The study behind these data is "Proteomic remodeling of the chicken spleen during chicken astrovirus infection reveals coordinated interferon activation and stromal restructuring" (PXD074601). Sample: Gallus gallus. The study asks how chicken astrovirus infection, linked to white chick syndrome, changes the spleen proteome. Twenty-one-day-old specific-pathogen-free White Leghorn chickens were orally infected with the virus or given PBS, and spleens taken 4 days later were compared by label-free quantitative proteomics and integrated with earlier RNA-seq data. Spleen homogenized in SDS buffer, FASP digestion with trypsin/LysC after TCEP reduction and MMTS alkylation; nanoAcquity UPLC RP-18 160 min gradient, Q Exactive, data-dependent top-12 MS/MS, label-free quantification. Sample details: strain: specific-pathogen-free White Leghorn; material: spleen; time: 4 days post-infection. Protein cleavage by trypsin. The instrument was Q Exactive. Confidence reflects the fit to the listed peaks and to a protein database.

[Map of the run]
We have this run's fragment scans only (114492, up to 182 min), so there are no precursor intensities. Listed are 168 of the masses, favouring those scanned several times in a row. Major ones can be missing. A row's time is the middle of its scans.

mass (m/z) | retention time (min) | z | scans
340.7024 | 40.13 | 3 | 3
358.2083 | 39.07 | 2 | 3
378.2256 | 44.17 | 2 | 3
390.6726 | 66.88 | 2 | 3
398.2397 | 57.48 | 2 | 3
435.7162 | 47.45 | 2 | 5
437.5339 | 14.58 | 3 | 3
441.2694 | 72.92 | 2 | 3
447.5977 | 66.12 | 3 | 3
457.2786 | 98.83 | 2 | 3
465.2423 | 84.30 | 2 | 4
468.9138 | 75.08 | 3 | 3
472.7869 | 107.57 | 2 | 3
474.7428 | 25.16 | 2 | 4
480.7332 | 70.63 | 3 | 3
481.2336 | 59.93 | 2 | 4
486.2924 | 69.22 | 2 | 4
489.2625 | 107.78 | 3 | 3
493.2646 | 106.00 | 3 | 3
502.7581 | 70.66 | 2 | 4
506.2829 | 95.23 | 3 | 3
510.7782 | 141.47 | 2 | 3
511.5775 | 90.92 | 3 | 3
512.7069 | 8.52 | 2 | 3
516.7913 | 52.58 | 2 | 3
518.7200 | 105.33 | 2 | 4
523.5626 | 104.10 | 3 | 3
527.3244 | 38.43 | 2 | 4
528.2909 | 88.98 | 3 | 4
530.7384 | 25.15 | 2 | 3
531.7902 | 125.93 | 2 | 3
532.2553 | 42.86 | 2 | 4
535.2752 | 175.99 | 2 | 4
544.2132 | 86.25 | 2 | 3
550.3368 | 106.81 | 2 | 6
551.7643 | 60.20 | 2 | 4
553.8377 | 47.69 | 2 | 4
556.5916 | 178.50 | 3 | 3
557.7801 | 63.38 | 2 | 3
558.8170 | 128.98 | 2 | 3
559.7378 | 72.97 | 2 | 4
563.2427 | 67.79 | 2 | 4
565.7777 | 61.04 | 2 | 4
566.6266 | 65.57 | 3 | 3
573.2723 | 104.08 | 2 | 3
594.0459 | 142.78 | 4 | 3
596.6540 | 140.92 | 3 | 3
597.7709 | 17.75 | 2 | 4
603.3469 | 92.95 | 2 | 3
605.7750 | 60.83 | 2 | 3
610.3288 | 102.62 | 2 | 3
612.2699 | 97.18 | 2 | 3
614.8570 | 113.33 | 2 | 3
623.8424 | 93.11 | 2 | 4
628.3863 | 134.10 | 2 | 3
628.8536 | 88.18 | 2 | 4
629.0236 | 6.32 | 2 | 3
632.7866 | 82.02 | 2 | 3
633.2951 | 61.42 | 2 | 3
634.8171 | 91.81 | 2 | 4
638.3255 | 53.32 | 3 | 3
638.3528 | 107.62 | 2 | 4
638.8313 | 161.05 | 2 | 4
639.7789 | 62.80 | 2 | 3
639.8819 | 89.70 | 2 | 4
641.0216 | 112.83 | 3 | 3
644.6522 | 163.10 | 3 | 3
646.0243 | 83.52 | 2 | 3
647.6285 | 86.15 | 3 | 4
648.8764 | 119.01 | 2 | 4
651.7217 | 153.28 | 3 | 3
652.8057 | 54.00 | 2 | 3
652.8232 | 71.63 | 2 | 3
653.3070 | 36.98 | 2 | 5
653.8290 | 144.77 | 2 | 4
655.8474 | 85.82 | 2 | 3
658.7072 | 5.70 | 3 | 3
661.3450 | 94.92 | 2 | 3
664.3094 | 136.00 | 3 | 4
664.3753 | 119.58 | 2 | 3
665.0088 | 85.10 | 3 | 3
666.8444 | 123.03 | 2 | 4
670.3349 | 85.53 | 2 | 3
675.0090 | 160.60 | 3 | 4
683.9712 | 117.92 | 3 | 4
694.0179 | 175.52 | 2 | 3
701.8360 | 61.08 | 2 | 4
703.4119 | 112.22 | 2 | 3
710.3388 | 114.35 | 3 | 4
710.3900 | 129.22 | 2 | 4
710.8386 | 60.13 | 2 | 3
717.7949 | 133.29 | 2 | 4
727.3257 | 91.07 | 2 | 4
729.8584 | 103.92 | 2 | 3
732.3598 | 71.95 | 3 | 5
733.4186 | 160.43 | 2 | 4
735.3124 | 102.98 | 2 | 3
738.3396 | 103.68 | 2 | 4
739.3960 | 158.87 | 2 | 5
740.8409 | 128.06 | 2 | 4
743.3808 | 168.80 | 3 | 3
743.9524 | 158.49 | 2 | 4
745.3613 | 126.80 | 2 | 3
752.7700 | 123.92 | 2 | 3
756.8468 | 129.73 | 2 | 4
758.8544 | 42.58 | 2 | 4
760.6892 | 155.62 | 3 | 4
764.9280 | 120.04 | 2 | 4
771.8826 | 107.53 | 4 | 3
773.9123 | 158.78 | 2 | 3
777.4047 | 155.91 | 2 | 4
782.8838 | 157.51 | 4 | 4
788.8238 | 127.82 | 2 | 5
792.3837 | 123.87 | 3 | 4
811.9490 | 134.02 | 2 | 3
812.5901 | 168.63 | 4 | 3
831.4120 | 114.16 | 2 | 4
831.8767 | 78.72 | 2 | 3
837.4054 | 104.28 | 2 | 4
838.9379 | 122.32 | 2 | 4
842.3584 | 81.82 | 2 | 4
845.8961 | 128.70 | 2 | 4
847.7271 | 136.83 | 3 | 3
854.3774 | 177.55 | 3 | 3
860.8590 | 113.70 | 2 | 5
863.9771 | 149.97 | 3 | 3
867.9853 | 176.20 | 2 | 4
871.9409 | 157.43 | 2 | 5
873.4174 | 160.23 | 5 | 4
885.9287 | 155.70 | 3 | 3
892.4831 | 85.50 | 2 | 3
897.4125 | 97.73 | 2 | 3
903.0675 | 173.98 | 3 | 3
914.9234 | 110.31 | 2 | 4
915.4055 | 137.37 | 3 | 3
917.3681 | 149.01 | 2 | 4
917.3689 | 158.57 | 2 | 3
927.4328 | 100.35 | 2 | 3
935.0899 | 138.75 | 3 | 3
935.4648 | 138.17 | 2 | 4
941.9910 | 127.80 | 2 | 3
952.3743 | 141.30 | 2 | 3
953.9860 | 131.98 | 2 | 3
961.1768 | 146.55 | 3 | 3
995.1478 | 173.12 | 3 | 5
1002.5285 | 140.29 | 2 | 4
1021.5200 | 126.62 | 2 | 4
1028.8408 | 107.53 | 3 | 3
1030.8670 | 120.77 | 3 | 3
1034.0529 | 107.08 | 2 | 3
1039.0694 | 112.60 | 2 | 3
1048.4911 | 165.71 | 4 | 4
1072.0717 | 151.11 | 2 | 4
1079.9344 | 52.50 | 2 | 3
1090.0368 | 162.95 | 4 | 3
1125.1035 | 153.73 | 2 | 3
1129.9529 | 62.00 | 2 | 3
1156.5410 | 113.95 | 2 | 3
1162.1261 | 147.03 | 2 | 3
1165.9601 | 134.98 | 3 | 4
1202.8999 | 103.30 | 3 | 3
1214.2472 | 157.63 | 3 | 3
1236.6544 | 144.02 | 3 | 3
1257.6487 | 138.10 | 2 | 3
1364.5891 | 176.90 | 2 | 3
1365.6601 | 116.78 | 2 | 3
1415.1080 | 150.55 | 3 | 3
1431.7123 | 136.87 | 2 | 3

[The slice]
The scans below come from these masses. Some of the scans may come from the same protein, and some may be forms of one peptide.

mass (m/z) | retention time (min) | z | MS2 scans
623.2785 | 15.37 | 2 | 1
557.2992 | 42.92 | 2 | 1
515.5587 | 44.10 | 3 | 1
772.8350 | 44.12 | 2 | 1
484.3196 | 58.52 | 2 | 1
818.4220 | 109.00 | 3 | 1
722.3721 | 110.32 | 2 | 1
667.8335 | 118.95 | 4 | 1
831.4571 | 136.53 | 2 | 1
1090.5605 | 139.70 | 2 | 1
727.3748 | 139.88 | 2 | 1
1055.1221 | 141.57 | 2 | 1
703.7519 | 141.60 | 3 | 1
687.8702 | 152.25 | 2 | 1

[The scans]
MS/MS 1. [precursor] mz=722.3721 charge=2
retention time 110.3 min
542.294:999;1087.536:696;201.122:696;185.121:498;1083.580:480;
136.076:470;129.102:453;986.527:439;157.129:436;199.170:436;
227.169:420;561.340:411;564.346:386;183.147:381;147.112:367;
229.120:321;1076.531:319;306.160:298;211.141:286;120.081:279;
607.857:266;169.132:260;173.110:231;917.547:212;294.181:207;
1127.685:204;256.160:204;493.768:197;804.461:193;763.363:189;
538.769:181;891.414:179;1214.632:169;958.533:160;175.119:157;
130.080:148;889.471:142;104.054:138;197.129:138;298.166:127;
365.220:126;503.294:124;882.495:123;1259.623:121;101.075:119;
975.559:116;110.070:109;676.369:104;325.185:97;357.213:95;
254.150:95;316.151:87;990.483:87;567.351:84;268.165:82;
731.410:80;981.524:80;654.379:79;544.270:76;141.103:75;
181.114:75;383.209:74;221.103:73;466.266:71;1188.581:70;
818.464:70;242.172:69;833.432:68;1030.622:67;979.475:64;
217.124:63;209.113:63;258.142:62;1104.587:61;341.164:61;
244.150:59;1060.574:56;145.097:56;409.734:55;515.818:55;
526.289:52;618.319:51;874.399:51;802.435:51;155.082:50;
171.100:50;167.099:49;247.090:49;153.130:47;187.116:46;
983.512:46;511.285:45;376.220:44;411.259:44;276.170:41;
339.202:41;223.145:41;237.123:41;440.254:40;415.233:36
Annotated peaks: 175.119 (y1 +R), 306.160 (y2 +M), 763.363 (y6), 891.414 (y7 +Q), 990.483 (y8 +V), 1087.536 (y9 +P), 544.270 (y9++), 1188.581 (y10 +T), 1259.623 (y11 +A), 357.213 (b4), 339.202 (b4-H2O), 104.054 (Imm-M)
Ranked matches:
1) AIATPVQGVWDMR (0.90)
Source protein: Protein argonaute-2 (AGO2, A0A8V0Y222)
Likely also present: DISPLLKDPVAFK/2 at m/z 721.92, with 147.112 (y1), 229.120 (b2), 294.181 (y2), 316.151 (b3), 365.220 (y3), 526.289 (b5), 561.340 (y5), 676.369 (y6), 804.461 (y7), 882.495 (b8), 917.547 (y8), 1127.685 (y10)

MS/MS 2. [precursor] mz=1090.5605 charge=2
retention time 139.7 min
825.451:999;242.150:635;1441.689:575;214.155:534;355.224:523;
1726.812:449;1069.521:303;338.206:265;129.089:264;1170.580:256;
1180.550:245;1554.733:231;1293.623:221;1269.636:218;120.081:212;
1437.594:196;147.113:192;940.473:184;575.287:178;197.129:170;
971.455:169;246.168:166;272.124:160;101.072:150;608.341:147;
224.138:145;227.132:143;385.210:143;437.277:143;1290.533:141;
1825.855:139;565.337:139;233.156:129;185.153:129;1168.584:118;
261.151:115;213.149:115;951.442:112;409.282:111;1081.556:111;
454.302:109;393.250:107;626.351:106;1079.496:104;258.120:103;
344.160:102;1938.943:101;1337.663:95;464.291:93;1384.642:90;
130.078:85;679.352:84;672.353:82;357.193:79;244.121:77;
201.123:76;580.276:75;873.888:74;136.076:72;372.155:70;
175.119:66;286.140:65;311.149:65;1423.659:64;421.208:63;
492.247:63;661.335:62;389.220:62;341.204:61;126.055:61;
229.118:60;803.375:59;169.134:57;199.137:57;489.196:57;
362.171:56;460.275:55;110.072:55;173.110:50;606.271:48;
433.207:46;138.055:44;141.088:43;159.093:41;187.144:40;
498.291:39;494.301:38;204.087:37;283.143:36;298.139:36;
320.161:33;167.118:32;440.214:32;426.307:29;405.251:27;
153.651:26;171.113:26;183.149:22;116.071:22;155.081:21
Annotated peaks: 147.113 (y1 +K), 393.250 (y3 +FV), 464.291 (y4 +A), 565.337 (y5 +T), 825.451 (y7 +PY), 940.473 (y8 +D), 1069.521 (y9 +E), 1168.584 (y10 +V), 1269.636 (y11 +T), 1384.642 (y12 +D), 1441.689 (y13 +G), 1726.812 (y16 +GDI), 1825.855 (y17 +V), 1938.943 (y18 +L), 242.150 (b2 +QI), 454.302 (b4 +LV), 626.351 (b6 +GD), 1423.659 (y13-H2O), 224.138 (b2-H2O), 338.206 (b3-NH3), 437.277 (b4-NH3), 494.301 (b5-NH3), 608.341 (b6-H2O), 1337.663 (b13-H2O), 101.072 (a1), 214.155 (a2), 426.307 (a4), 1081.556 (precursor-H2O++), 171.113 (internal-IG), 201.123 (internal-TV), 229.118 (internal-DI), 272.124 (internal-VGD), 286.140 (internal-GDI), 320.161 (internal-TAF), 344.160 (internal-PYT-H2O), 362.171 (internal-PYT), 385.210 (internal-LVGD), 433.207 (internal-PYTA), 580.276 (internal-PYTAF), 120.081 (Imm-F), 136.076 (Imm-Y)
Ranked matches:
1) QILVGDIGDTVEDPYTAFVK (0.99)
Source protein: Cofilin-2 (CFL2, P21566)
Likely also present: FIQENIFGIC(mmts)PHMTEDNK/2 at m/z 1091.49, with 389.220 (b3), 606.271 (y5), 1290.533 (y11), 1437.594 (y12)

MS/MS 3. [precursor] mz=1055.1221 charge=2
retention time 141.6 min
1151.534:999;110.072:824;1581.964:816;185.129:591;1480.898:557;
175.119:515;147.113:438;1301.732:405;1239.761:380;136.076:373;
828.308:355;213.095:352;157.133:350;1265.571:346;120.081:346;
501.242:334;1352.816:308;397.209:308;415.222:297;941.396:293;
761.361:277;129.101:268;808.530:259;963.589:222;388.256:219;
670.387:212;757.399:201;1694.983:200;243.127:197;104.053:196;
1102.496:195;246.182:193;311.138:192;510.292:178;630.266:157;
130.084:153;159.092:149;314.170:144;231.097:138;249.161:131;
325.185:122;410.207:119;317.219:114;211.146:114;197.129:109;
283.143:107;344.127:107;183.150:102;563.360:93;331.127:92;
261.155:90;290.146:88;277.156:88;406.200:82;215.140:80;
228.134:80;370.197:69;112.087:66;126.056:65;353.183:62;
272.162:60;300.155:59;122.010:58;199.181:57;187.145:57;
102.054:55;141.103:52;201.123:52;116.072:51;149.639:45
Annotated peaks: 147.113 (y1 +K), 246.182 (y2 +V), 317.219 (y3 +A), 388.256 (y4 +A), 808.530 (y8), 1239.761 (y11 +FQR), 1480.898 (y14 +GAL), 1581.964 (y15 +T), 185.129 (b2 +AI), 314.170 (b3 +E), 415.222 (b4 +T), 757.399 (b8), 1301.732 (b12), 129.101 (y1-H2O), 130.084 (y1-NH3), 397.209 (b4-H2O), 510.292 (b5-H2O), 157.133 (a2), 183.150 (internal-PL-CO), 187.145 (internal-TL-CO), 197.129 (internal-TL-H2O), 211.146 (internal-PL), 215.140 (internal-TL), 231.097 (internal-ET), 272.162 (internal-LTG), 563.360 (internal-PPLIAA), 102.054 (Imm-E), 112.087 (Imm-R-NH3), 120.081 (Imm-F)
Ranked matches:
1) AIETLTGALFQRPPLIAAVK (0.99)
Source protein: H/ACA ribonucleoprotein complex subunit DKC1 (DKC1, Q5ZJH9)

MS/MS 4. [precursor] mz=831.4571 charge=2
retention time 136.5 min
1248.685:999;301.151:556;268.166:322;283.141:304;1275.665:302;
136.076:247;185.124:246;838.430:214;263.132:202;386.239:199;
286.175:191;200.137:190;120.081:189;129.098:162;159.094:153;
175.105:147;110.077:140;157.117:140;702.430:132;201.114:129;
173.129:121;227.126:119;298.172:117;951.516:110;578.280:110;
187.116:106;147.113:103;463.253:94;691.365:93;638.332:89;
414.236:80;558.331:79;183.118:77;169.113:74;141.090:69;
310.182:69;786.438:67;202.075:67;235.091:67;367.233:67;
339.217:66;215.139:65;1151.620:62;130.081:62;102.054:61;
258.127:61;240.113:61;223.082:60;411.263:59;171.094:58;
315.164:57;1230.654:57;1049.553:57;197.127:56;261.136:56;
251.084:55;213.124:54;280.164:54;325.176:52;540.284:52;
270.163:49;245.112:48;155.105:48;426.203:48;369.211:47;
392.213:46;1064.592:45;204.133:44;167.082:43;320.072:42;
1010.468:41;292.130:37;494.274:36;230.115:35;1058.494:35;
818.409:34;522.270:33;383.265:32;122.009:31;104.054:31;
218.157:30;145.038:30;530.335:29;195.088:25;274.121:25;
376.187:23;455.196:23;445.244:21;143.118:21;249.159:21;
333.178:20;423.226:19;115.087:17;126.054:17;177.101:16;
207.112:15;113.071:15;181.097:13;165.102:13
Annotated peaks: 147.113 (y1 +K), 204.133 (y2 +G), 392.213 (y4 +ST), 463.253 (y5 +A), 578.280 (y6 +D), 691.365 (y7 +I), 838.430 (y8 +F), 951.516 (y9 +I), 1064.592 (y10 +L), 1151.620 (y11 +S), 1248.685 (y12 +P), 301.151 (b3 +VSN), 414.236 (b4 +I), 445.244 (y5-H2O), 1230.654 (y12-H2O), 283.141 (b3-H2O), 386.239 (a4), 315.164 (internal-SNI), 376.187 (internal-FID), 411.263 (internal-IPSL), 558.331 (internal-PSLIF), 120.081 (Imm-F)
Ranked matches:
1) VSNIPSLIFIDASTGK (0.99)
Source protein: Nucleoredoxin (NXN, A0A8V1ANR5)

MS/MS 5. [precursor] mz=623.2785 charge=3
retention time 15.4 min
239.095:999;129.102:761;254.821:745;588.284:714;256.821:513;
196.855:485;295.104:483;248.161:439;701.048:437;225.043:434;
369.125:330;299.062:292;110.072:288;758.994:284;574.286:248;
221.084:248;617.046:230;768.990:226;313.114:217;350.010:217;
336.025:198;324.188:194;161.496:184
Annotated peaks: no ion series assigned
Ranked matches: unassigned

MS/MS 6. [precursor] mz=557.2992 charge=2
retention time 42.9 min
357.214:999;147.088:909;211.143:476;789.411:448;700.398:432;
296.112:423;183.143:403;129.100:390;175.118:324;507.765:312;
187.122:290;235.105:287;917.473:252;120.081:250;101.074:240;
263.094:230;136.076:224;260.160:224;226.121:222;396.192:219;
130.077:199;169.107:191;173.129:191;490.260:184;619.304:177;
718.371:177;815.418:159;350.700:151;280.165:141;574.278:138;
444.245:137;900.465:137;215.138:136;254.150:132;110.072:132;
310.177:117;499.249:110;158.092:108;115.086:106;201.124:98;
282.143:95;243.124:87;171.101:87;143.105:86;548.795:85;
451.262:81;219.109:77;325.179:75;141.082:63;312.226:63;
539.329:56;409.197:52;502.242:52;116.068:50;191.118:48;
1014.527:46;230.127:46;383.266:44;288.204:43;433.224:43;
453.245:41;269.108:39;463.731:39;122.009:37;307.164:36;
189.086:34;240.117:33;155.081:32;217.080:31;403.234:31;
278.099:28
Annotated peaks: 175.118 (y1 +R), 403.234 (y3 +VE), 619.304 (y5 +SE), 718.371 (y6 +V), 789.411 (y7 +A), 917.473 (y8 +Q), 1014.527 (y9 +P), 507.765 (y9++), 158.092 (y1-NH3), 499.249 (y9-NH3++), 548.795 (precursor-NH3++)
Ranked matches:
1) VPQAVSEVER (0.98)
Source protein: H/ACA ribonucleoprotein complex subunit DKC1 (DKC1, Q5ZJH9)

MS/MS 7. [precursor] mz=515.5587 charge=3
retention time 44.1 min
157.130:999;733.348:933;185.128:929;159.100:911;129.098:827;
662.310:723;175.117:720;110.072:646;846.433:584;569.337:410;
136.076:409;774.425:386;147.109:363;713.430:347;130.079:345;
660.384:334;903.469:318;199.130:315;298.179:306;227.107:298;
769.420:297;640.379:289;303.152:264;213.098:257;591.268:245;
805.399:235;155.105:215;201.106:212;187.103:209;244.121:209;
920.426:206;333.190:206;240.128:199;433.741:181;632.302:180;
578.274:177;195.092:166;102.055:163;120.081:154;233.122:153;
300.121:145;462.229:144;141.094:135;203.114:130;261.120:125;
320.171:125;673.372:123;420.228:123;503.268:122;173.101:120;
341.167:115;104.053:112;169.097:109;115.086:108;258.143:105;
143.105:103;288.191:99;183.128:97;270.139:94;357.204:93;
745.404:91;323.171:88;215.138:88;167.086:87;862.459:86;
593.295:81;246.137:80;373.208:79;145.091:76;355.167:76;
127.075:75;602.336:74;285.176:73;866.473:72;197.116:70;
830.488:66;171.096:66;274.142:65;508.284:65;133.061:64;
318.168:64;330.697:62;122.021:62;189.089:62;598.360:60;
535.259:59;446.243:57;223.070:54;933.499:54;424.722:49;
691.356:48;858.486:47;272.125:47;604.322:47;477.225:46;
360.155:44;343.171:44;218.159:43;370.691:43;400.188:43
Annotated peaks: 333.190 (y2 +WK), 632.302 (y5 +PDS), 733.348 (y6 +T), 420.228 (b4), 102.055 (Imm-E), 110.072 (Imm-H)
Ranked matches:
1) HGKPNEC(mmts)TPDSWK (0.90)
Source protein: H/ACA ribonucleoprotein complex subunit DKC1 (DKC1, Q5ZJH9)

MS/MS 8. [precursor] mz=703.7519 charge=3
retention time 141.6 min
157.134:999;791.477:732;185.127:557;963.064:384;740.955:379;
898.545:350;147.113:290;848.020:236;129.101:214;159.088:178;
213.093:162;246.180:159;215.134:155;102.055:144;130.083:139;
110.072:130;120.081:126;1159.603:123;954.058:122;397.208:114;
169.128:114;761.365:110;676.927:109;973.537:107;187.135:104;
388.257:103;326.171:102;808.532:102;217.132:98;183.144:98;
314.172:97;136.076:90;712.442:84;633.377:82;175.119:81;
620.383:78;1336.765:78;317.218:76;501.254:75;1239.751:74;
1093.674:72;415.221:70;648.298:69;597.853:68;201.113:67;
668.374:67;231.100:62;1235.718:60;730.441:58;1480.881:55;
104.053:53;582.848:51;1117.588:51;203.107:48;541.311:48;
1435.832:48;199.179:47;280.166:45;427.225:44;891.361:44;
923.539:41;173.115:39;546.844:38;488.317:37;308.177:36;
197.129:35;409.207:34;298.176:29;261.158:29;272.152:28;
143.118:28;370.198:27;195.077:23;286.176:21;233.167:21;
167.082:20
Same neutral mass as scan 3, in a different charge state and at about the same time. Recurring here: that scan's b3, b4, y1, y2, y3, y4, y8 and y11.
Annotated peaks: 147.113 (y1 +K), 246.180 (y2 +V), 317.218 (y3 +A), 388.257 (y4 +A), 808.532 (y8), 546.844 (y10++ +QR), 1239.751 (y11 +F), 620.383 (y11++), 676.927 (y12++ +L), 712.442 (y13++ +A), 740.955 (y14++ +G), 791.477 (y15++ +T), 848.020 (y16++ +L), 898.545 (y17++ +T), 963.064 (y18++ +E), 185.127 (b2 +AI), 314.172 (b3 +E), 415.221 (b4 +T), 129.101 (y1-H2O), 954.058 (y18-H2O++), 397.208 (b4-H2O), 923.539 (b18-H2O++), 157.134 (a2), 286.176 (a3), 231.100 (internal-ET), 233.167 (internal-LF-CO), 261.158 (internal-LF), 102.055 (Imm-E), 120.081 (Imm-F)
Ranked matches:
1) AIETLTGALFQRPPLIAAVK (0.99)
Source protein: H/ACA ribonucleoprotein complex subunit DKC1 (DKC1, Q5ZJH9)

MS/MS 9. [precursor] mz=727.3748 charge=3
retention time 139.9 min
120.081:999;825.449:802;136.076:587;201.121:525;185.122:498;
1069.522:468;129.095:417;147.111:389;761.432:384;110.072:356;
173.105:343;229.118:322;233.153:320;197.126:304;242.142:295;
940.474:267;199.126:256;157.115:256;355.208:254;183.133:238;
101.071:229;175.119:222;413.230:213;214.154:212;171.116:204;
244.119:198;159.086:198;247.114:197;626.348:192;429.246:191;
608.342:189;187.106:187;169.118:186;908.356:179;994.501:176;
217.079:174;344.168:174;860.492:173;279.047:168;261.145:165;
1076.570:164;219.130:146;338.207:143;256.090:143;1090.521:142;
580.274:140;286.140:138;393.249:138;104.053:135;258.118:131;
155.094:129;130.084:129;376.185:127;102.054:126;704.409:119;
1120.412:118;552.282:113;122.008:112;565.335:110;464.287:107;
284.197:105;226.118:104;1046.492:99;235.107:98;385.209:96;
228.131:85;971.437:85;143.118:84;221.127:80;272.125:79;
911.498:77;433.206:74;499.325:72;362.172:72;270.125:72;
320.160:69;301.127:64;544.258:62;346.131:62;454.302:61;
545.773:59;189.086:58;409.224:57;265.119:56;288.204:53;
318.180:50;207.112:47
The same neutral mass as scan 2, in a different charge state and at about the same time. The peaks in common include that scan's b6, y1, y3, y4, y5, y7, y8 and y9.
Annotated peaks: 147.111 (y1 +K), 393.249 (y3 +FV), 197.126 (y3++), 464.287 (y4 +A), 565.335 (y5 +T), 825.449 (y7 +PY), 413.230 (y7++), 940.474 (y8 +D), 1069.522 (y9 +E), 454.302 (b4), 626.348 (b6 +GD), 911.498 (b9 +IGD), 130.084 (y1-NH3), 338.207 (b3-NH3), 608.342 (b6-H2O), 994.501 (b10-H2O), 101.071 (a1), 214.154 (a2), 272.125 (internal-VGD), 286.140 (internal-GDI), 318.180 (internal-AFV), 320.160 (internal-TAF), 362.172 (internal-PYT), 385.209 (internal-LVGD), 433.206 (internal-PYTA), 580.274 (internal-PYTAF), 102.054 (Imm-E), 120.081 (Imm-F), 136.076 (Imm-Y)
Ranked matches:
1) QILVGDIGDTVEDPYTAFVK (0.99)
Source protein: Cofilin-2 (CFL2, P21566)

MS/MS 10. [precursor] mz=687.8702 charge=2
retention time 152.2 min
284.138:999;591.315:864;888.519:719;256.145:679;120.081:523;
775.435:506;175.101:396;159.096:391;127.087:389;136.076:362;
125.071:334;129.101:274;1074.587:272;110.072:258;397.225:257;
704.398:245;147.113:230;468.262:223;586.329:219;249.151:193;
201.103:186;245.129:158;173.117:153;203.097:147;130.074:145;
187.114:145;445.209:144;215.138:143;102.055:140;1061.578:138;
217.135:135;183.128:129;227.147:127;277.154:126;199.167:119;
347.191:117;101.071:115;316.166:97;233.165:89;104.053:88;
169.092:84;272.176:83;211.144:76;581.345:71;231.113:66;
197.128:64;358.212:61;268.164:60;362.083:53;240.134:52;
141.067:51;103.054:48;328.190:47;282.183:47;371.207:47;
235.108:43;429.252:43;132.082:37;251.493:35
Annotated peaks: 147.113 (y1 +K), 347.191 (y3 +AE), 591.315 (y5 +PF), 704.398 (y6 +L), 775.435 (y7 +A), 888.519 (y8 +L), 586.329 (y10++ +PW), 129.101 (y1-H2O), 282.183 (internal-ALP), 316.166 (internal-PFA), 358.212 (internal-LPF), 371.207 (internal-WLA), 397.225 (internal-PWL), 429.252 (internal-ALPF), 445.209 (internal-PFAE), 468.262 (internal-PWLA), 581.345 (internal-PWLAL), 102.055 (Imm-E), 104.053 (Imm-M), 120.081 (Imm-F)
Ranked matches:
1) AMPWLALPFAEK with an M+1 precursor (0.99)
Source protein: Nucleoredoxin (NXN, A0A8V1ANR5)

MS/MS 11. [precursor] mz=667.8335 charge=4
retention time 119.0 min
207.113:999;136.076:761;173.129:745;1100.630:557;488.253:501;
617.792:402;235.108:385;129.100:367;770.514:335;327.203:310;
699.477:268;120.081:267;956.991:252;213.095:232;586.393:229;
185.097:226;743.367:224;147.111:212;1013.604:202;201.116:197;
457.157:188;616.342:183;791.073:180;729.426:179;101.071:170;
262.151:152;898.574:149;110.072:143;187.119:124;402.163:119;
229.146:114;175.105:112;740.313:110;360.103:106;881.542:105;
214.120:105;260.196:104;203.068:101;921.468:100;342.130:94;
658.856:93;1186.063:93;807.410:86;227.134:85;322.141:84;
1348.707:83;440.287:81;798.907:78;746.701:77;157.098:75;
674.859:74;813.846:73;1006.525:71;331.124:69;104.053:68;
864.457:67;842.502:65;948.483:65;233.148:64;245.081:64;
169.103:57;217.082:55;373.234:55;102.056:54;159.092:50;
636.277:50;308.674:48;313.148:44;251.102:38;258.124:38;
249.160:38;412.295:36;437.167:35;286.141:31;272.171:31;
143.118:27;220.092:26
Annotated peaks: 262.151 (y2 +SR), 488.253 (y4 +PE), 616.342 (y5 +K), 308.674 (y5++), 729.426 (y6 +I), 842.502 (y7 +L), 1348.707 (y11), 674.859 (y11++), 807.410 (y13++ +QH), 921.468 (y15++ +DI), 956.991 (y16++ +A), 1006.525 (y17++ +V), 1186.063 (y20++ +DED), 798.907 (y13-NH3++), 948.483 (y16-NH3++), 173.129 (a2), 286.141 (internal-DVA), 342.130 (internal-PDE), 360.103 (internal-DED), 457.157 (internal-PDED), 101.071 (Imm-Q), 102.056 (Imm-E), 110.072 (Imm-H), 120.081 (Imm-F)
Ranked matches:
1) SLPDEDVADIQHTEEFLIKPESR (0.99)
Source protein: H/ACA ribonucleoprotein complex subunit DKC1 (DKC1, Q5ZJH9)

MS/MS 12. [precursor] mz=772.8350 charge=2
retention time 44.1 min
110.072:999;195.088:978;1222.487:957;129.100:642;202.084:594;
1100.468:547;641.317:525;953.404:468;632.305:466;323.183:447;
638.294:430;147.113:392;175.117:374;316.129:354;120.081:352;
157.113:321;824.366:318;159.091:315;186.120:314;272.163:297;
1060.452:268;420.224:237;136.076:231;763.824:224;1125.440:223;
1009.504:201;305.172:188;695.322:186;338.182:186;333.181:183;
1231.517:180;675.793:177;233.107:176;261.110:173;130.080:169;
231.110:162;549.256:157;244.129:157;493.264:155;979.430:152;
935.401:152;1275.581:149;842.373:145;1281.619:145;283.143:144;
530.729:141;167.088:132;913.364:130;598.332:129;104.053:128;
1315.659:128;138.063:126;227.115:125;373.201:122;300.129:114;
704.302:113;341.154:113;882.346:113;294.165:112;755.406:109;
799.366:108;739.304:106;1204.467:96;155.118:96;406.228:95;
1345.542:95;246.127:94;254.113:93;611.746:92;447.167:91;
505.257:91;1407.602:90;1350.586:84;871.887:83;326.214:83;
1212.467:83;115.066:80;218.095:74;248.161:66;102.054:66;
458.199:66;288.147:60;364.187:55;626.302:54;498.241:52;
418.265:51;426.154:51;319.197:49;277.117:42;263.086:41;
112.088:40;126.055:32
Annotated peaks: 147.113 (y1 +K), 420.224 (y3 +SW), 632.305 (y5 +PD), 882.346 (y7 +C(mmts)T), 1222.487 (y10 +PNE), 611.746 (y10++), 1350.586 (y11 +K), 675.793 (y11++), 1407.602 (y12 +G), 704.302 (y12++), 195.088 (b2 +HG), 323.183 (b3 +K), 913.364 (b8), 1125.440 (b10 +PD), 1212.467 (b11 +S), 1204.467 (y10-H2O), 305.172 (b3-H2O), 763.824 (precursor-H2O++), 102.054 (Imm-E), 110.072 (Imm-H), 159.091 (Imm-W)
Ranked matches:
1) HGKPNEC(mmts)TPDSWK (0.99)
Source protein: H/ACA ribonucleoprotein complex subunit DKC1 (DKC1, Q5ZJH9)

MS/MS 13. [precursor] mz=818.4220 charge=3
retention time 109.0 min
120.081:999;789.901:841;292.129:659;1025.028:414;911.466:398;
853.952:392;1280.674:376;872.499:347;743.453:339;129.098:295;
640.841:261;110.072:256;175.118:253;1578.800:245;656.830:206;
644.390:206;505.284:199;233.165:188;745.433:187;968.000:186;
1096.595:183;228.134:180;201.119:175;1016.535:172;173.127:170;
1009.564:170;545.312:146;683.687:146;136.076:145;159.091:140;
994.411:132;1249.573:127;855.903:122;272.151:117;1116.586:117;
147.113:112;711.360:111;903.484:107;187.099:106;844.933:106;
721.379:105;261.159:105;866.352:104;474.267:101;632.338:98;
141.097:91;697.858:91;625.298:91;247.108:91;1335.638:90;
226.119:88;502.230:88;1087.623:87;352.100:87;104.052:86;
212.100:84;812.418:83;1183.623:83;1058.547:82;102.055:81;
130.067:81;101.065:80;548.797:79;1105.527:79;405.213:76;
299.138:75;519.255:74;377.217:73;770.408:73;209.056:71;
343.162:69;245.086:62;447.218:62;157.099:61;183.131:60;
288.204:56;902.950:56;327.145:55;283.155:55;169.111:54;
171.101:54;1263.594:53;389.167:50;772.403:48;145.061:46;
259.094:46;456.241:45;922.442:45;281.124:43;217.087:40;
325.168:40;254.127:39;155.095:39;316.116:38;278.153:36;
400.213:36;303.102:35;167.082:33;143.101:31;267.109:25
Annotated peaks: 175.118 (y1 +R), 288.204 (y2 +I), 545.312 (y4 +AW), 644.390 (y5 +V), 743.453 (y6 +V), 872.499 (y7 +E), 1009.564 (y8 +H), 505.284 (y8++), 1096.595 (y9 +S), 548.797 (y9++), 1183.623 (y10 +S), 1280.674 (y11 +P), 640.841 (y11++), 697.858 (y12++ +N), 1578.800 (y14 +PS), 789.901 (y14++), 853.952 (y15++ +K), 911.466 (y16++ +D), 968.000 (y17++ +L), 1025.028 (y18++ +N), 721.379 (y19+++ +I), 770.408 (y20+++ +F), 145.061 (b2 +SG), 292.129 (b3 +F), 405.213 (b4 +I), 519.255 (b5 +N), 632.338 (b6 +L), 855.903 (b16++), 844.933 (y15-H2O++), 902.950 (y16-NH3++), 502.230 (b5-NH3), 377.217 (a4), 812.418 (precursor-H2O+++), 228.134 (internal-IN), 233.165 (internal-FI-CO), 261.159 (internal-FI), 267.109 (internal-HE), 281.124 (internal-PSN-H2O), 299.138 (internal-PSN), 343.162 (internal-NLD), 102.055 (Imm-E), 110.072 (Imm-H), 120.081 (Imm-F), 159.091 (Imm-W)
Ranked matches:
1) SGFINLDKPSNPSSHEVVAWIR (0.99)
Source protein: H/ACA ribonucleoprotein complex subunit DKC1 (DKC1, Q5ZJH9)

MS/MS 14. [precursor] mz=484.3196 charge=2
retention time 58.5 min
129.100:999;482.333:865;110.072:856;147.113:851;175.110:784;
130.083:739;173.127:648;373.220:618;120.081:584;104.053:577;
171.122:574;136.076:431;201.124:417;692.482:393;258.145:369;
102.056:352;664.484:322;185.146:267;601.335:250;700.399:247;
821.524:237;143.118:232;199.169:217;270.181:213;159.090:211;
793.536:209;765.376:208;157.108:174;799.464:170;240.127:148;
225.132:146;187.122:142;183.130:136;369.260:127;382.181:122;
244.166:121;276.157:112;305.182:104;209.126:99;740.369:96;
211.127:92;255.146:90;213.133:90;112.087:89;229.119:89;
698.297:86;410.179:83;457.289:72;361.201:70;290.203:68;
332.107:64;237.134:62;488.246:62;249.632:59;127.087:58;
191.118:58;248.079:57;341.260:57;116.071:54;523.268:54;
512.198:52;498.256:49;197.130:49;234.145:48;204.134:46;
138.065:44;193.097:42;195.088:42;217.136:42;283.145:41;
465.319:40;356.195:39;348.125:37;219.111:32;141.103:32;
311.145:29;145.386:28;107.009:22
Annotated peaks: 147.113 (y1 +K), 276.157 (y2 +E), 369.260 (b3 +RVI), 290.203 (b5++ +LP), 692.482 (b6 +L), 821.524 (b7 +E), 258.145 (y2-H2O), 465.319 (b4-NH3), 664.484 (a6), 102.056 (Imm-E), 112.087 (Imm-R-NH3)
Ranked matches:
1) RVILPLEK (0.90)
Source protein: H/ACA ribonucleoprotein complex subunit DKC1 (DKC1, Q5ZJH9)

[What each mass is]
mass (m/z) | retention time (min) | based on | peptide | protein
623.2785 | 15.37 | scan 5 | unknown | -
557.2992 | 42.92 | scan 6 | VPQAVSEVER | DKC1
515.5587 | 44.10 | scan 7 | HGKPNEC(mmts)TPDSWK | DKC1
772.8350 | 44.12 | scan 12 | HGKPNEC(mmts)TPDSWK | DKC1
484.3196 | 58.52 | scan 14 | RVILPLEK | DKC1
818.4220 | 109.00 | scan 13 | SGFINLDKPSNPSSHEVVAWIR | DKC1
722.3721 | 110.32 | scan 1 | AIATPVQGVWDMR | AGO2
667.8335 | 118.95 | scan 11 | SLPDEDVADIQHTEEFLIKPESR | DKC1
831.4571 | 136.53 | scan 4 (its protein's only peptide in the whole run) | VSNIPSLIFIDASTGK | NXN (rests on one peptide)
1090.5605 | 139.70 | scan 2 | QILVGDIGDTVEDPYTAFVK | CFL2
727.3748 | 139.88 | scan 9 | QILVGDIGDTVEDPYTAFVK | CFL2
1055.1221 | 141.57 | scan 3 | AIETLTGALFQRPPLIAAVK | DKC1
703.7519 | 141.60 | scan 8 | AIETLTGALFQRPPLIAAVK | DKC1
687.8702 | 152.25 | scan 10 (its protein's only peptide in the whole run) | AMPWLALPFAEK with an M+1 precursor | NXN (rests on one peptide)

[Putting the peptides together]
- Scans 3, 6, 7, 8, 11, 12, 13 and 14: 6 peptides of H/ACA ribonucleoprotein complex subunit DKC1 (DKC1, Q5ZJH9). These scans cover residues 19-41, 87-108, 170-189, 282-289, 399-411 and 428-437 of its 516 residues.
- Scans 4 and 10: 2 peptides of Nucleoredoxin (NXN, A0A8V1ANR5). These scans cover residues 92-103 and 180-195 of its 486 residues.